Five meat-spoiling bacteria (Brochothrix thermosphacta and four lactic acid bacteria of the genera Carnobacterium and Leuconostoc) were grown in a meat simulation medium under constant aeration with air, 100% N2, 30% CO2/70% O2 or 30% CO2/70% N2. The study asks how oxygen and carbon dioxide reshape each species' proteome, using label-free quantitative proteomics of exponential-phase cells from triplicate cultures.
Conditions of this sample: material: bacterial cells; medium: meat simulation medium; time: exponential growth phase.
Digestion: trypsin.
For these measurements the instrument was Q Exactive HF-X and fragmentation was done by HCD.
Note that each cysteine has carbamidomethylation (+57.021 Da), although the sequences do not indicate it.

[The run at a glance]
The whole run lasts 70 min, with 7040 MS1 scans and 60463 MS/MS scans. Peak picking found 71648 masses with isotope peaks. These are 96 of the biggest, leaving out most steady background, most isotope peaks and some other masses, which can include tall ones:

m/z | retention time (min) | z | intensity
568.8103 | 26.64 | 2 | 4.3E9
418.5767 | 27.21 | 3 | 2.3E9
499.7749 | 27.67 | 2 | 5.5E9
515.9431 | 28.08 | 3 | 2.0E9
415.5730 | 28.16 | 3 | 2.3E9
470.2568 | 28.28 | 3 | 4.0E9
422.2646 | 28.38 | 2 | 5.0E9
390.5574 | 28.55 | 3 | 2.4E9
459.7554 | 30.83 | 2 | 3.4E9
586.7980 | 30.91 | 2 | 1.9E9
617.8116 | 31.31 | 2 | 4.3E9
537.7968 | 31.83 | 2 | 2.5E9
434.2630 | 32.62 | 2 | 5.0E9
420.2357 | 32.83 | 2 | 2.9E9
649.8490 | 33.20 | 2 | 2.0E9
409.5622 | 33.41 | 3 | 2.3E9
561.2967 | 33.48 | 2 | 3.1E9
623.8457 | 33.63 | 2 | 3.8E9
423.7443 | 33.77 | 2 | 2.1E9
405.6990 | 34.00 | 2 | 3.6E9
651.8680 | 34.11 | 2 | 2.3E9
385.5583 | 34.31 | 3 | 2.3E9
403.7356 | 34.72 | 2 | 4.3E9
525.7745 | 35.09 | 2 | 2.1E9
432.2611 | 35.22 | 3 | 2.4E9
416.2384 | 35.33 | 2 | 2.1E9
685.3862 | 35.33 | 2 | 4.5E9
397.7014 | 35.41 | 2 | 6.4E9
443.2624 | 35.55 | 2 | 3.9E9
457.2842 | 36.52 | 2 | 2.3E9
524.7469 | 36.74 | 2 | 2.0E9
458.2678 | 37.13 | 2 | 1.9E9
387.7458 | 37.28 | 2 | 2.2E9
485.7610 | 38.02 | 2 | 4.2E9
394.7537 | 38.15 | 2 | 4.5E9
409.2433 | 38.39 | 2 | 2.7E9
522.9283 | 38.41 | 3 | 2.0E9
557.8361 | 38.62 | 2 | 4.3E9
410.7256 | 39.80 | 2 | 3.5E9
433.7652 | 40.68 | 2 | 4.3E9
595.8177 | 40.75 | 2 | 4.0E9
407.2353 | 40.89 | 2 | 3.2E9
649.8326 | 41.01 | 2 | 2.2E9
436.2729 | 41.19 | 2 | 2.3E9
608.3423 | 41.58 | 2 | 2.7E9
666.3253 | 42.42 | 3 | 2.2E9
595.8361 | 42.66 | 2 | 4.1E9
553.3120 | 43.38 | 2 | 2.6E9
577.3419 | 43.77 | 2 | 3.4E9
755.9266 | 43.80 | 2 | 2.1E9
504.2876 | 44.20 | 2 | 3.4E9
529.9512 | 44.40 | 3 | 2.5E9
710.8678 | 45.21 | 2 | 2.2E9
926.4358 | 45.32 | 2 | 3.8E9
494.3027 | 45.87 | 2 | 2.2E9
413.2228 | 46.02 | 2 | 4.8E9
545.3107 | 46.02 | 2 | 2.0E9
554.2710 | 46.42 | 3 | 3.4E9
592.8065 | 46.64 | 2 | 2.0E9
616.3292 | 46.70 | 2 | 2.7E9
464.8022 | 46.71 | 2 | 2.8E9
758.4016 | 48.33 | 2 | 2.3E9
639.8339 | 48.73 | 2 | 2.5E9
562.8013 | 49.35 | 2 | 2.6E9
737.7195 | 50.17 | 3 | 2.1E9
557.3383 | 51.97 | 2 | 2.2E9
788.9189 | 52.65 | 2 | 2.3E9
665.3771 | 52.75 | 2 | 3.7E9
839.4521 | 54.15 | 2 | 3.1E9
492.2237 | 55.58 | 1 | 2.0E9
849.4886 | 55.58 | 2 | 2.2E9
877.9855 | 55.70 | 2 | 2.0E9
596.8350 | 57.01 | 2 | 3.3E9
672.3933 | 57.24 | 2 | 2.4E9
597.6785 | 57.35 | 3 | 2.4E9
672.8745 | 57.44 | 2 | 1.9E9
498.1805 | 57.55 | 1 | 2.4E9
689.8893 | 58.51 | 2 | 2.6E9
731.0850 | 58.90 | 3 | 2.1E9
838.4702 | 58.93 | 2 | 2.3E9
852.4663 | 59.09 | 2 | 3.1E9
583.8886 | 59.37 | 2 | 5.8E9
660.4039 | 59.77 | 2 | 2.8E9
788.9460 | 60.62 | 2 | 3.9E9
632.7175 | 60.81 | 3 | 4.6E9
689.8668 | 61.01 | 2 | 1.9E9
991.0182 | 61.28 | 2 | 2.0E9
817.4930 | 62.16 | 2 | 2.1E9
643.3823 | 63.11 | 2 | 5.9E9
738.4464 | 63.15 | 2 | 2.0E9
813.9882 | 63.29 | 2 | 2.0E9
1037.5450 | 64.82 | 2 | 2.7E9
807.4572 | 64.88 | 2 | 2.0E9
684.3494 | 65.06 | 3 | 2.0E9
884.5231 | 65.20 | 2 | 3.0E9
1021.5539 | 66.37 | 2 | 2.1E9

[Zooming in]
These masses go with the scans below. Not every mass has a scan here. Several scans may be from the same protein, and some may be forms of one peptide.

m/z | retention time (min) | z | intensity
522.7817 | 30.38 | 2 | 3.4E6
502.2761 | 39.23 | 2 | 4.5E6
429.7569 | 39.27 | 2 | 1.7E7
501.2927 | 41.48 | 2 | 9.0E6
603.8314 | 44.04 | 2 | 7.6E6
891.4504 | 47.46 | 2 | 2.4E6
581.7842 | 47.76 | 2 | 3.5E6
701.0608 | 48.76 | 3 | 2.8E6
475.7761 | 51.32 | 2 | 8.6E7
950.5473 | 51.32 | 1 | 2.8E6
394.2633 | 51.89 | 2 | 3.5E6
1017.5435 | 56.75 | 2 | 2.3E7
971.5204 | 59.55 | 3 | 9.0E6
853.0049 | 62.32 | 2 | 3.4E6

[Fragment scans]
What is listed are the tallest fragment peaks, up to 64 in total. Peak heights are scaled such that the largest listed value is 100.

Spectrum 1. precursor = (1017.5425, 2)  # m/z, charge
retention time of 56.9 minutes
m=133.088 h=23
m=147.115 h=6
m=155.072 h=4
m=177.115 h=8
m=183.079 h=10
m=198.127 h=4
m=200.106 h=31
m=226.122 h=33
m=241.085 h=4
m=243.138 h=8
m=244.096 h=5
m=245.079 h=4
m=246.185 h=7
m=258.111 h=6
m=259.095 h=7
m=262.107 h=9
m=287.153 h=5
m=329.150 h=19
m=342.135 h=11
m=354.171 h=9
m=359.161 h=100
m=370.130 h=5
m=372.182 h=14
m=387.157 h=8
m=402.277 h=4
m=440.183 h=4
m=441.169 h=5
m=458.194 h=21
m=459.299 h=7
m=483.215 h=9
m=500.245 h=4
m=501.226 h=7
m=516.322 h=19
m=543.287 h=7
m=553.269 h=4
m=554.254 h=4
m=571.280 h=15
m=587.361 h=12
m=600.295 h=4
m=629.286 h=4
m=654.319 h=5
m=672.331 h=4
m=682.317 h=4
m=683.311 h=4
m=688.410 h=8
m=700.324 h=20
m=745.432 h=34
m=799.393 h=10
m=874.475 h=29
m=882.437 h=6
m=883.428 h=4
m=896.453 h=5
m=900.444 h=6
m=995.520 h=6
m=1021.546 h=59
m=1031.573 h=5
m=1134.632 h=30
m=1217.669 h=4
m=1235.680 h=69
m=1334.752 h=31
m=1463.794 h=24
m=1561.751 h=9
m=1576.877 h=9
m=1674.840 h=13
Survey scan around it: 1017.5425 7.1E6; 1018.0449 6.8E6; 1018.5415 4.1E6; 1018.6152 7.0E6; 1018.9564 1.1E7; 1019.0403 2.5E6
Ion assignments: y1 147.115; y2 246.185; y4 402.277; y5 459.299; y6 516.322; y7 587.361; y8 688.410; y9 745.432; y10 874.475; y11 1021.546; y12 1134.632; y13 1235.680; y14 1334.752; y15 1463.794; y16 1576.877; b2 200.106; b3 329.150; b4 458.194; b5 571.280; b6 700.324; b7 799.393; b8 900.444; y13-H2O 1217.669; b2-NH3 183.079; b4-H2O 440.183; b4-NH3 441.169; b5-H2O 553.269; b5-NH3 554.254; b6-H2O 682.317; b8-H2O 882.437; b9-H2O 995.520; a5 543.287; a6 672.331; int(EE-H2O) 241.085; int(EL) 243.138; int(QE) 258.111; int(EE) 259.095; int(EEL-H2O) 354.171; int(EGTA) 359.161; int(EEL) 372.182; int(QEE) 387.157; int(QEEL) 500.245; int(EELE) 501.226
Peptide call: AQEELEVTLFEGTAGGGVVK
Match confidence: 0.99
Protein: Nucleoid-associated protein BTBSAS_60042 (yaaK, A0A1D2KFA5)

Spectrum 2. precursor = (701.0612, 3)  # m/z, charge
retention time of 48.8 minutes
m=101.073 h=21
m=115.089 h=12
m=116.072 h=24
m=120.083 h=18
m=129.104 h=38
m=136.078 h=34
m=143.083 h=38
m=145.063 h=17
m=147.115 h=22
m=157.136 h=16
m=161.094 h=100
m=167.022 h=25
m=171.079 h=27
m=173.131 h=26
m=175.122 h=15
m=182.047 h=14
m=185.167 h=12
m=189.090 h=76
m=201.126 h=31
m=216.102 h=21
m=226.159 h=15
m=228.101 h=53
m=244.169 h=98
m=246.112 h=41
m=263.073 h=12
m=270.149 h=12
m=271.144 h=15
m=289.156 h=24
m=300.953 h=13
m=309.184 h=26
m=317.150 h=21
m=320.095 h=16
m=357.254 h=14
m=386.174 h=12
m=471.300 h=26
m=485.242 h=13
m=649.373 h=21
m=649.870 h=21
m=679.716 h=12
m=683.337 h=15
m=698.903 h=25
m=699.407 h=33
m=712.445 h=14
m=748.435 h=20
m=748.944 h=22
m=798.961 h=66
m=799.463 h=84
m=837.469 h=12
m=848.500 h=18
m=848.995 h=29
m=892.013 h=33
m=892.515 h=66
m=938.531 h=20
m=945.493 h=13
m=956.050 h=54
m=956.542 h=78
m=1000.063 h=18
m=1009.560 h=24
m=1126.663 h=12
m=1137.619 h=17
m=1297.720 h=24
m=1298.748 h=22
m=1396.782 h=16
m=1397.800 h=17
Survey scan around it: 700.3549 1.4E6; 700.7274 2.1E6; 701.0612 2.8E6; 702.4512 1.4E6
Ion assignments: y1 147.115; y2 244.169; y3 357.254; y6 712.445; y12 1297.720; y12 2+ 649.373; y13 2+ 698.903; y14 2+ 748.435; y15 2+ 798.961; y16 2+ 848.500; y17 2+ 892.013; y19 2+ 956.050; b2 189.090; b3 246.112; b4 317.150; y1-H2O 129.104; y2-H2O 226.159; b2-H2O 171.079; b3-H2O 228.101; b5-H2O 386.174; b6-H2O 485.242; a2 161.094; a4 289.156; int(SGA) 216.102; imm. Q 101.073; y12 2+ isotope 649.870; y13 2+ isotope 699.407; y15 2+ isotope 799.463; y16 2+ isotope 848.995; y17 2+ isotope 892.515
Peptide call: TSGASVTVVGDGDKIVQQLPK selected as M+2
Match confidence: 0.99
Protein: Penicillin-binding protein (BTBSAS_30099, A0A1D2KPS3)

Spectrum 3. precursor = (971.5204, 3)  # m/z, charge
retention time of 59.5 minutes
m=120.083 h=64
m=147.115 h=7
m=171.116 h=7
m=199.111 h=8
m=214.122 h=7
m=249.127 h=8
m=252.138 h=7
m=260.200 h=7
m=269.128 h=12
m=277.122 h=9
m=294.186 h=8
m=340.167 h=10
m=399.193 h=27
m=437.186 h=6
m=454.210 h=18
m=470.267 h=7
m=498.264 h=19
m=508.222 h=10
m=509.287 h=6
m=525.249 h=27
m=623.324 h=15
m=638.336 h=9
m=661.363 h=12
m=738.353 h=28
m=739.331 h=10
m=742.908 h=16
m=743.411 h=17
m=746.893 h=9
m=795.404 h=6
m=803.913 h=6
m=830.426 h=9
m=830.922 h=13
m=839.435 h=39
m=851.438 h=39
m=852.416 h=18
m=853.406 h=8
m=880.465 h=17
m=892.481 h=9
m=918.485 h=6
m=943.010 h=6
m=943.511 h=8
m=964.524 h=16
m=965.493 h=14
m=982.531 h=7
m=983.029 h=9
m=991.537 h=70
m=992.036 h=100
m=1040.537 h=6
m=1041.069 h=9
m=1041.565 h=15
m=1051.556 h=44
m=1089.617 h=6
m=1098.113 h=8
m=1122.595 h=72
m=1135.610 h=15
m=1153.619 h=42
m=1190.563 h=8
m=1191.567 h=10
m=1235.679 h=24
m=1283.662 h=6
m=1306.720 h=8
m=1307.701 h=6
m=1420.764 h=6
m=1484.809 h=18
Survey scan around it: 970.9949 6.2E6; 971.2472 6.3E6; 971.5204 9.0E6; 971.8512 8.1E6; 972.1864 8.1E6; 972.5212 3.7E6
Ion assignments: y1 147.115; y2 294.186; y5 623.324; y6 738.353; y7 851.438; y8 964.524; y9 1051.556; y10 1122.595; y11 1235.679; y12 1306.720; y13 1420.764; y17 2+ 880.465; b2 214.122; b9 1040.537; b10 1153.619; b12 1307.701; b14 2+ 746.893; b15 2+ 803.913; b16 2+ 839.435; b10-CH4SO 1089.617; b10-H2O 1135.610; b15-NH3 2+ 795.404; b16-H2O 2+ 830.426; b16-NH3 2+ 830.922; int(PGN) 269.128; int(PGNA) 340.167; int(PGNAN) 454.210; int(PGNANA) 525.249; imm. F 120.083
Peptide call: VNNTLIM(ox)HTLPGNANAIASLIDNSQFK
Match confidence: 0.99
Protein: Arginine repressor (argR, A0A1D2LVQ4)

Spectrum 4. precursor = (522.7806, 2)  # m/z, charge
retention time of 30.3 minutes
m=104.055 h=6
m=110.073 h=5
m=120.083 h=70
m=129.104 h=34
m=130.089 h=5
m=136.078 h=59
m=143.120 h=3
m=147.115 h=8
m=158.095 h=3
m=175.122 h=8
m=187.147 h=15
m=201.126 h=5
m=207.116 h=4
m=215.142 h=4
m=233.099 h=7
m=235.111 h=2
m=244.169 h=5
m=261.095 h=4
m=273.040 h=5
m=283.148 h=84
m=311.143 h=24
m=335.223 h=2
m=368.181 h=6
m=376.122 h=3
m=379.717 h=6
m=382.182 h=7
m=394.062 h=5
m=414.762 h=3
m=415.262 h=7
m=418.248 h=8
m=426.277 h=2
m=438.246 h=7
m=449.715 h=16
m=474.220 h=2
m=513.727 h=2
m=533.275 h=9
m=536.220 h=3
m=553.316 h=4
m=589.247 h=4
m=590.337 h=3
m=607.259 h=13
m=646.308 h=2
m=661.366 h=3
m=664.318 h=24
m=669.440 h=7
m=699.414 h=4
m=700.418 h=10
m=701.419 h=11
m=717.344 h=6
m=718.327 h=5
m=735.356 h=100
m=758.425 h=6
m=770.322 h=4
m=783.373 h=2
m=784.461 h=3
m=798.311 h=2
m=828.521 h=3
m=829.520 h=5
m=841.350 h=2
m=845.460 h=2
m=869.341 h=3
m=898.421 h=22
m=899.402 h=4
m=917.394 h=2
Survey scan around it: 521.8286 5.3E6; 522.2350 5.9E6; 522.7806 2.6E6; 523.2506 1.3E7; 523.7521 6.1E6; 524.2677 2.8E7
Ion assignments: y1 147.115; y2 244.169; y6 669.440; y6 2+ 335.223; y7 784.461; b2 261.095; b3 376.122; y1-H2O 129.104; y1-NH3 130.089; b7-H2O 783.373; a2 233.099; imm. M 104.055
Peptide call: MEDPSKLPK
Match confidence: 0.90
Protein: Penicillin-binding protein (BTBSAS_30099, A0A1D2KPS3)
Another precursor seems to contribute: FYAMDRDK, 2+, precursor 523.25. Ions: b2 311.143; b3 382.182; y3 418.248; y4 533.275; y5 664.318; y6 735.356; y7 898.421

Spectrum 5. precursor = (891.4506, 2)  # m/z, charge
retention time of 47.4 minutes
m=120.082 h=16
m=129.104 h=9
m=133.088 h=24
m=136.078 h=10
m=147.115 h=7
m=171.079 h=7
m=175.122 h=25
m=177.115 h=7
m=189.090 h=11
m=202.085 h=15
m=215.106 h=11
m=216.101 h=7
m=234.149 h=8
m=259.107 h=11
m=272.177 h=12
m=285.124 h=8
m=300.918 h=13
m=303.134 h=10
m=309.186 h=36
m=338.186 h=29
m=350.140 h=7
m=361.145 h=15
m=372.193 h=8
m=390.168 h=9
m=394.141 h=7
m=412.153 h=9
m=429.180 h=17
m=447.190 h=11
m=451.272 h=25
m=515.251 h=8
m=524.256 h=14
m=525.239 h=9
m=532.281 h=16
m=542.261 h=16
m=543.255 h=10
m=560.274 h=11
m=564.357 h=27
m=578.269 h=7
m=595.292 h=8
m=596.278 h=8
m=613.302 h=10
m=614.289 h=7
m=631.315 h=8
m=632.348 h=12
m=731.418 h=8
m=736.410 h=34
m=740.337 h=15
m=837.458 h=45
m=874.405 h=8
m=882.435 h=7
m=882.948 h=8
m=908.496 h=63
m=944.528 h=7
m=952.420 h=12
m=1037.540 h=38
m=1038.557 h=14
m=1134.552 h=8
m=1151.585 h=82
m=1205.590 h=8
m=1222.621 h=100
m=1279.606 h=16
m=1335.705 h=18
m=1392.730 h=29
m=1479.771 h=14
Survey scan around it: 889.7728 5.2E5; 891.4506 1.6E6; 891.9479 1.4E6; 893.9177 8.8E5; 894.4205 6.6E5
Ion assignments: y1 175.122; y2 338.186; y3 451.272; y4 564.357; y6 736.410; y7 837.458; y8 908.496; y9 1037.540; y10 1151.585; y11 1222.621; y12 1335.705; y13 1392.730; y14 1479.771; b2 189.090; b3 303.134; b4 390.168; b5 447.190; b6 560.274; b7 631.315; b9 874.405; y10-NH3 1134.552; y11-NH3 1205.590; b2-H2O 171.079; b3-H2O 285.124; b5-H2O 429.180; b6-H2O 542.261; b6-NH3 543.255; b7-H2O 613.302; b7-NH3 614.289; a6 532.281; p-H2O 2+ 882.435; p-NH3 2+ 882.948; int(NS) 202.085; int(TN) 216.101; int(NSG) 259.107; int(NSGL) 372.193; imm. Y 136.078
Peptide call: STNSGLANEATGDILYR
Match confidence: 0.99
Protein: Penicillin-binding protein (BTBSAS_30099, A0A1D2KPS3)

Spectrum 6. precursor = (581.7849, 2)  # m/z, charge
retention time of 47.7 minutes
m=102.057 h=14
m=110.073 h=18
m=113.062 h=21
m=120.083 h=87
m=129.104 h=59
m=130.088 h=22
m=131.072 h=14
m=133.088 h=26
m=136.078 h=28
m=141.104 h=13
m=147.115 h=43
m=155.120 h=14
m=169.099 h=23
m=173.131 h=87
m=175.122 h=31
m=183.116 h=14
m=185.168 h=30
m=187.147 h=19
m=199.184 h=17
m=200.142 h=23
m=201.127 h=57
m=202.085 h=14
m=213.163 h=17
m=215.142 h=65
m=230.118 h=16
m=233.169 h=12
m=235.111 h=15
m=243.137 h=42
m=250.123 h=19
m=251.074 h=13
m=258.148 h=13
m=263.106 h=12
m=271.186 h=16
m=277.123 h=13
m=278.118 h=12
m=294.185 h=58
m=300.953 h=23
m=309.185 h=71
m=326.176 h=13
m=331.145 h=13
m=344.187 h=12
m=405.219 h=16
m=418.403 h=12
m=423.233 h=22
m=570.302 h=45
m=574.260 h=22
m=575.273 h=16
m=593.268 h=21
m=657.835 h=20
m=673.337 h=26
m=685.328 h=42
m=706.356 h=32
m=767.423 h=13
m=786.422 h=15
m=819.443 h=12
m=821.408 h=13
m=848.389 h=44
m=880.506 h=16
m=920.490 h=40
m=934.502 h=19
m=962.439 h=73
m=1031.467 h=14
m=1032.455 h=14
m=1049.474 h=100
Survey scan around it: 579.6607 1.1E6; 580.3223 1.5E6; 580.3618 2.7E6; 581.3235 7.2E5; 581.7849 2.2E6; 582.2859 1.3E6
Ion assignments: y1 147.115; y2 294.185; y3 423.233; y4 570.302; y5 685.328; y6 848.389; y7 962.439; y8 1049.474; b2 201.127; b5 593.268; y1-H2O 129.104; y1-NH3 130.088; y3-H2O 405.219; y8-H2O 1031.467; y8-NH3 1032.455; b2-H2O 183.116; a2 173.131; int(SN) 202.085; int(DF-CO) 235.111; int(NY-CO) 250.123; int(DF) 263.106; int(FE) 277.123; int(NY) 278.118; imm. E 102.057; imm. F 120.083; imm. Y 136.078
Peptide call: LSNYDFEFK
Match confidence: 0.99
Protein: Amino acid ABC transporter substrate-binding protein (tcyK, A0A1D2LNT2)
Another precursor seems to contribute: IETILAMDEK, 2+, precursor 581.81. Ions: b2 243.137; b3 344.187; y6 706.356; y7 819.443; y8 920.490

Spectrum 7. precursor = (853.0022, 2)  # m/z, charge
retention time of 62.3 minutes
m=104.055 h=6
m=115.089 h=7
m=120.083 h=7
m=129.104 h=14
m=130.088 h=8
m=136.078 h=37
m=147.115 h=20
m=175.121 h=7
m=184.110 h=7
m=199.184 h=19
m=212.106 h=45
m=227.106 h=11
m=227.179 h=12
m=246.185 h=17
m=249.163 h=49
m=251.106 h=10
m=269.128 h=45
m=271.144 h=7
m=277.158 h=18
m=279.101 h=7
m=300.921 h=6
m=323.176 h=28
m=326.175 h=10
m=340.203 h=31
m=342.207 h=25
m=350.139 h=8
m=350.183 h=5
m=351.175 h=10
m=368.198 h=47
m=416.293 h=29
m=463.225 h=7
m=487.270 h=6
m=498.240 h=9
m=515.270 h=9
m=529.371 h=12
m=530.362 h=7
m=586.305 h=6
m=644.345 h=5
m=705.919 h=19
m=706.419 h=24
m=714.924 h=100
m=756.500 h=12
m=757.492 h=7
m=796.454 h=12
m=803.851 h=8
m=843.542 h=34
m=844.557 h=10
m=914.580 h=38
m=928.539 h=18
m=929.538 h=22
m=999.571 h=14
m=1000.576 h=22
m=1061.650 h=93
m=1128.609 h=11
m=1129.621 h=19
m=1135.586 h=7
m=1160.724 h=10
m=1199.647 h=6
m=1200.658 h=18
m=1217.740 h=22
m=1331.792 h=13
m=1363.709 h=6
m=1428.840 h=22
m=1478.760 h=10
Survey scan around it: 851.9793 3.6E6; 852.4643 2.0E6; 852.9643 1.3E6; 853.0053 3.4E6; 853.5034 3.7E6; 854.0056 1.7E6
Ion assignments: y1 147.115; y2 246.185; y4 416.293; y8 843.542; y9 914.580; y10 1061.650; y11 1160.724; y12 1217.740; y13 1331.792; y14 1428.840; y14 2+ 714.924; y15 2+ 796.454; b2 277.158; b6 644.345; y1-H2O 129.104; y1-NH3 130.088; y14-H2O 2+ 705.919; a2 249.163; int(PN-CO) 184.110; int(PN) 212.106; int(PNG) 269.128; int(NGV) 271.144; int(PNGV) 368.198; int(PNGVF) 515.270; int(PNGVFA) 586.305; imm. F 120.083; imm. Y 136.078; y14-H2O 2+ isotope 706.419
Peptide call: IYPNGVFASNLIGLVK
Match confidence: 0.99
Protein: Penicillin-binding protein (BTBSAS_30099, A0A1D2KPS3)
Another precursor seems to contribute: LLDYAEAGDNIGALLR, 2+, precursor 852.46. Ions: y1 175.121; b2 227.179; b3 342.207; y9 928.539; y10 999.571; y11 1128.609; y12 1199.647

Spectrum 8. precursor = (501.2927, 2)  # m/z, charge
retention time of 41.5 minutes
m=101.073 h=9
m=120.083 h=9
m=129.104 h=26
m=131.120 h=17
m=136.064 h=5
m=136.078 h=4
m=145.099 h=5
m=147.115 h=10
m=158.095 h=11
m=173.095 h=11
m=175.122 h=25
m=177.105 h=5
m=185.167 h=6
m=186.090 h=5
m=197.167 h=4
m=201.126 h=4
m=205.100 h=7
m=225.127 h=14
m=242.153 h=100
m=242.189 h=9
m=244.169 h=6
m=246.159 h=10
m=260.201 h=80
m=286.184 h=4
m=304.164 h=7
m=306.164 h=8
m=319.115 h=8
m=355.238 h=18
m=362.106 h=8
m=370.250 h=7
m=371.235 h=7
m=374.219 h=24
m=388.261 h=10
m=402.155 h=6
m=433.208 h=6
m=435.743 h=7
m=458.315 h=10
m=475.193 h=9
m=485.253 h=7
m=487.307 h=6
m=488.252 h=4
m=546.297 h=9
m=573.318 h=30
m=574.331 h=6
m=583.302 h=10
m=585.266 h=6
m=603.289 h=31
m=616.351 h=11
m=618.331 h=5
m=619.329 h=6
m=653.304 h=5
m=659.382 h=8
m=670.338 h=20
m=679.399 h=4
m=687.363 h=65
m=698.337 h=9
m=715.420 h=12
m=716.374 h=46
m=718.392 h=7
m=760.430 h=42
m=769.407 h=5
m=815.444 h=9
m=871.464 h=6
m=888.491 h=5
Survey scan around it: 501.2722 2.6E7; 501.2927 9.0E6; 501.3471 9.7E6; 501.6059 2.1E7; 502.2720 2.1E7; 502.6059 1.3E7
Ion assignments: y1 175.122; y2 304.164; y3 433.208; y4 546.297; y5 659.382; y6 760.430; y7 888.491; b2 242.153; y1-NH3 158.095; y7-NH3 871.464; y7-H2O 2+ 435.743; b2-NH3 225.127; imm. Q 101.073
Peptide call: IQTLLEER
Match confidence: 0.99
Protein: Penicillin-binding protein (BTBSAS_30099, A0A1D2KPS3)

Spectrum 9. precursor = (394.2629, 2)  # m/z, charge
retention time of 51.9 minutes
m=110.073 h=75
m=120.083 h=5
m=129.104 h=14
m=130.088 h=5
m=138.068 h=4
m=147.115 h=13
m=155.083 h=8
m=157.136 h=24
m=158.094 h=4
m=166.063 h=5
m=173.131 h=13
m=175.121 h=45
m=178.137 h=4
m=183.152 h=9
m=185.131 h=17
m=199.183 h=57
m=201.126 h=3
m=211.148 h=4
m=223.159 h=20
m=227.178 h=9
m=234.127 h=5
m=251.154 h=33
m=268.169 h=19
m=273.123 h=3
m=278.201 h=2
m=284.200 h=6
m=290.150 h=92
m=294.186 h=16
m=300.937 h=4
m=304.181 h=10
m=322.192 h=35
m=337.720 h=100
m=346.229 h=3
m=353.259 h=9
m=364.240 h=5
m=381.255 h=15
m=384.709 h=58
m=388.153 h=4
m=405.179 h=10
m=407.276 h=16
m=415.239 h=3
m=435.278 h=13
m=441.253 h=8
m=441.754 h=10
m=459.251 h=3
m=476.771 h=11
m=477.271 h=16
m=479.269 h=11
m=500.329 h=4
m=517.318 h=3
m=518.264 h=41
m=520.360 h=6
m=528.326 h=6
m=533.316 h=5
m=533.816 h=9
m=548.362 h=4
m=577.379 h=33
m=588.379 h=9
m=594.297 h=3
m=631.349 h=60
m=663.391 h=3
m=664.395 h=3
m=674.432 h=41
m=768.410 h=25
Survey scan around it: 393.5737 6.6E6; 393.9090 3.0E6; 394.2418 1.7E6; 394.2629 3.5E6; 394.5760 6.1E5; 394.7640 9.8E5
Ion assignments: y1 147.115; y2 294.186; y4 520.360; y5 577.379; y6 674.432; y6 2+ 337.720; b2 211.148; b3 268.169; b4 381.255; y1-H2O 129.104; y1-NH3 130.088; a2 183.152; a4 353.259; int(GII) 284.200; int(PGIIF) 528.326; imm. F 120.083
Peptide call: LPGIIFK
Match confidence: 0.98
Protein: Penicillin-binding protein (BTBSAS_30099, A0A1D2KPS3)
Another precursor seems to contribute: IIALHLLDDR, 3+, precursor 393.57. Ions: y1 175.121; b2 227.178; y2 290.150; y3 405.179; y4 518.264; b5 548.362; y5 631.349; y6 768.410

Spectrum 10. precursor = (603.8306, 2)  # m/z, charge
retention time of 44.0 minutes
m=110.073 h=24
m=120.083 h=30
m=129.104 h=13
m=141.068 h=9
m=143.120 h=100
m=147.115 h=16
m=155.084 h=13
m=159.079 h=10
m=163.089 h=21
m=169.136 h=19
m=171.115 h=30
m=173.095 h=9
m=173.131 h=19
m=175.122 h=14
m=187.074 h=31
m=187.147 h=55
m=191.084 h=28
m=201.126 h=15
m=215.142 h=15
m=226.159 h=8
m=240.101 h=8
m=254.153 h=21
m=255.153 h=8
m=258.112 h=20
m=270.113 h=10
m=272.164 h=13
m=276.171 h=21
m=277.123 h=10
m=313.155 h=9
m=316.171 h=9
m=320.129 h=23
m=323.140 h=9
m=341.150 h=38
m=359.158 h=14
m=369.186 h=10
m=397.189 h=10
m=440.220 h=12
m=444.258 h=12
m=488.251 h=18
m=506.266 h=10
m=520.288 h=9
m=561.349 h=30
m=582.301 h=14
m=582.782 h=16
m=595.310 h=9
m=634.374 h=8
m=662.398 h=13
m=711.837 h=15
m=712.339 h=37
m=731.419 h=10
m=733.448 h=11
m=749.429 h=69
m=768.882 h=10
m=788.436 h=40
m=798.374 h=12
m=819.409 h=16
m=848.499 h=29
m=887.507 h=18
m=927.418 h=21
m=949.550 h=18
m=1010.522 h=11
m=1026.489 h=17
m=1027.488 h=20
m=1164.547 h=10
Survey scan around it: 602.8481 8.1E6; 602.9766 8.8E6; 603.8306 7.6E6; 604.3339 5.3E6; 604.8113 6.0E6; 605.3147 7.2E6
Ion assignments: y1 147.115; y5 561.349; y6 662.398; y7 749.429; y8 848.499; y9 949.550; b2 187.074; b3 258.112; b4 359.158; y1-H2O 129.104; y7-H2O 731.419; b3-H2O 240.101; b4-H2O 341.150; b5-H2O 440.220; a2 159.079; int(PFA) 316.171; imm. F 120.083
Peptide call: ADATVSTPFAVK
Match confidence: 0.99
Protein: Amino acid ABC transporter substrate-binding protein (tcyK, A0A1D2LNT2)
Another precursor seems to contribute: GITISTAHVEYETETR, 3+, precursor 602.98. Ions: b2 171.115; y1 175.122; b3 272.164; y2 276.171; y4 506.266; y6 798.374; y7 927.418; y8 1026.489

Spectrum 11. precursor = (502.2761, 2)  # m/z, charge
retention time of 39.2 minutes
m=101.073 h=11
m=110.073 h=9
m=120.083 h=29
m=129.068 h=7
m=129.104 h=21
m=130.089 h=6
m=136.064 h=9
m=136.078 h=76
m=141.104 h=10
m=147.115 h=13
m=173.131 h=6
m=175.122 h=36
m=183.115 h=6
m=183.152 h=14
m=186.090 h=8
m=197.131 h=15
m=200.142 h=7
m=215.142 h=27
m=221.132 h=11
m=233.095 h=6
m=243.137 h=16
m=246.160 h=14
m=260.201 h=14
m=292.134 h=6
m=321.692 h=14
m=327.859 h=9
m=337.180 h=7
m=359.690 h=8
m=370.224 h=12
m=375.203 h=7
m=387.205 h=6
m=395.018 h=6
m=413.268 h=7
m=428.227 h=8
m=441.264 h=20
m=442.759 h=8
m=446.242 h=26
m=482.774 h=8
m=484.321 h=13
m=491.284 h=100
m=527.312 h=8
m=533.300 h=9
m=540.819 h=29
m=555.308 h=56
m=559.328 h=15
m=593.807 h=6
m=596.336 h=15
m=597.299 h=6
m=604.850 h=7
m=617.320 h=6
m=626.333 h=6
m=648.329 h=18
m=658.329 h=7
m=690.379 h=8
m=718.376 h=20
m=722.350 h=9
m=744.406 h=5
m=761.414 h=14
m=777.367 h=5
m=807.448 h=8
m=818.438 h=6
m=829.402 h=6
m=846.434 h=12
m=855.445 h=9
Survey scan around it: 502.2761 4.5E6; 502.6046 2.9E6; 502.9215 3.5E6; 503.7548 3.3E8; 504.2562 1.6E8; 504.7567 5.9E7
Ion assignments: y1 147.115; y2 260.201; y5 533.300; y6 648.329; y7 761.414; b2 243.137; y1-H2O 129.104; y1-NH3 130.089; a2 215.142
Peptide call: EIIDDGTLK
Match confidence: 0.85
Other candidates: anything else 0.15
Protein: Amino acid ABC transporter substrate-binding protein (tcyK, A0A1D2LNT2)

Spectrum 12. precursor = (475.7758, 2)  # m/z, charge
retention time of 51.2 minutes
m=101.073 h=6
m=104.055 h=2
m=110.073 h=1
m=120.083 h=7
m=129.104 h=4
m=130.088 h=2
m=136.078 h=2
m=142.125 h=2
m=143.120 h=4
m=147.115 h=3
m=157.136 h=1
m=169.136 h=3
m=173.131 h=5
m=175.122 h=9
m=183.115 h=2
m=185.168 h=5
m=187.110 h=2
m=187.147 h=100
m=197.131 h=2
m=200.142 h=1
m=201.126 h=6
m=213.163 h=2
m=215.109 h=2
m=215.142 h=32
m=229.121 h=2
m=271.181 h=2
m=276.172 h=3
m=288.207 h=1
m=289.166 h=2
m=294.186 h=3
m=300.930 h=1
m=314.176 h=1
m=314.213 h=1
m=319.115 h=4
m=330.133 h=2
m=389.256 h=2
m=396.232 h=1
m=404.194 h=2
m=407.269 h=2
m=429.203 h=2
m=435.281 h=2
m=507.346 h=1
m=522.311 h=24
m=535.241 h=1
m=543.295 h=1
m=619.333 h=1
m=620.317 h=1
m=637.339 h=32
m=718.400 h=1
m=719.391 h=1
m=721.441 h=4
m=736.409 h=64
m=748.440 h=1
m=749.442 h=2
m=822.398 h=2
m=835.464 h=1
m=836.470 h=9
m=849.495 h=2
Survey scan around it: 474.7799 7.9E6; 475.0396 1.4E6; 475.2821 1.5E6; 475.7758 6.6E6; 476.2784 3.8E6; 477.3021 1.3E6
Ion assignments: y1 175.122; y2 288.207; y3 435.281; y4 522.311; y5 637.339; y6 736.409; y7 849.495; b2 215.142; b3 314.213; y2-NH3 271.181; y5-H2O 619.333; y5-NH3 620.317; y6-H2O 718.400; b2-H2O 197.131; a2 187.147; int(LV-CO) 185.168; int(LV) 213.163; imm. F 120.083
Peptide call: TLVDSFIR
Match confidence: 0.99
Protein: Arginine repressor (argR, A0A1D2LVQ4)

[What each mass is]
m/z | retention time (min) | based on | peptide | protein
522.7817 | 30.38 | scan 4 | MEDPSKLPK | Penicillin-binding protein (A0A1D2KPS3)
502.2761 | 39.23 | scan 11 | EIIDDGTLK | tcyK
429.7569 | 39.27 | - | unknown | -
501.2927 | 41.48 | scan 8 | IQTLLEER | Penicillin-binding protein (A0A1D2KPS3)
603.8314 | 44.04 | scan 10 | ADATVSTPFAVK | tcyK
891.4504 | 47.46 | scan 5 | STNSGLANEATGDILYR | Penicillin-binding protein (A0A1D2KPS3)
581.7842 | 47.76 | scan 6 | LSNYDFEFK | tcyK
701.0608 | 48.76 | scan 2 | TSGASVTVVGDGDKIVQQLPK selected as M+2 | Penicillin-binding protein (A0A1D2KPS3)
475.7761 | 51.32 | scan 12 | TLVDSFIR | argR
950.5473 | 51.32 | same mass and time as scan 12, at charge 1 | TLVDSFIR | argR
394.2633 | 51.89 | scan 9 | LPGIIFK | Penicillin-binding protein (A0A1D2KPS3)
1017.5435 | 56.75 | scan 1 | AQEELEVTLFEGTAGGGVVK | yaaK
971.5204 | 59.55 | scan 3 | VNNTLIM(ox)HTLPGNANAIASLIDNSQFK | argR
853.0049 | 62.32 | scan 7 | IYPNGVFASNLIGLVK | Penicillin-binding protein (A0A1D2KPS3)

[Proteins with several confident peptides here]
- Scans 2, 4, 5, 7, 8 and 9: 6 peptides of Penicillin-binding protein (BTBSAS_30099, A0A1D2KPS3). These scans cover residues 154-160, 166-181, 248-255, 398-414, 617-637 and 709-717 of its 749 residues.
- Scans 3 and 12: 2 peptides of Arginine repressor (argR, A0A1D2LVQ4). These scans cover residues 79-86 and 90-116 of its 149 residues.
- Scans 6, 10 and 11: 3 peptides of Amino acid ABC transporter substrate-binding protein (tcyK, A0A1D2LNT2). These scans cover residues 71-79, 190-201 and 244-252 of its 270 residues.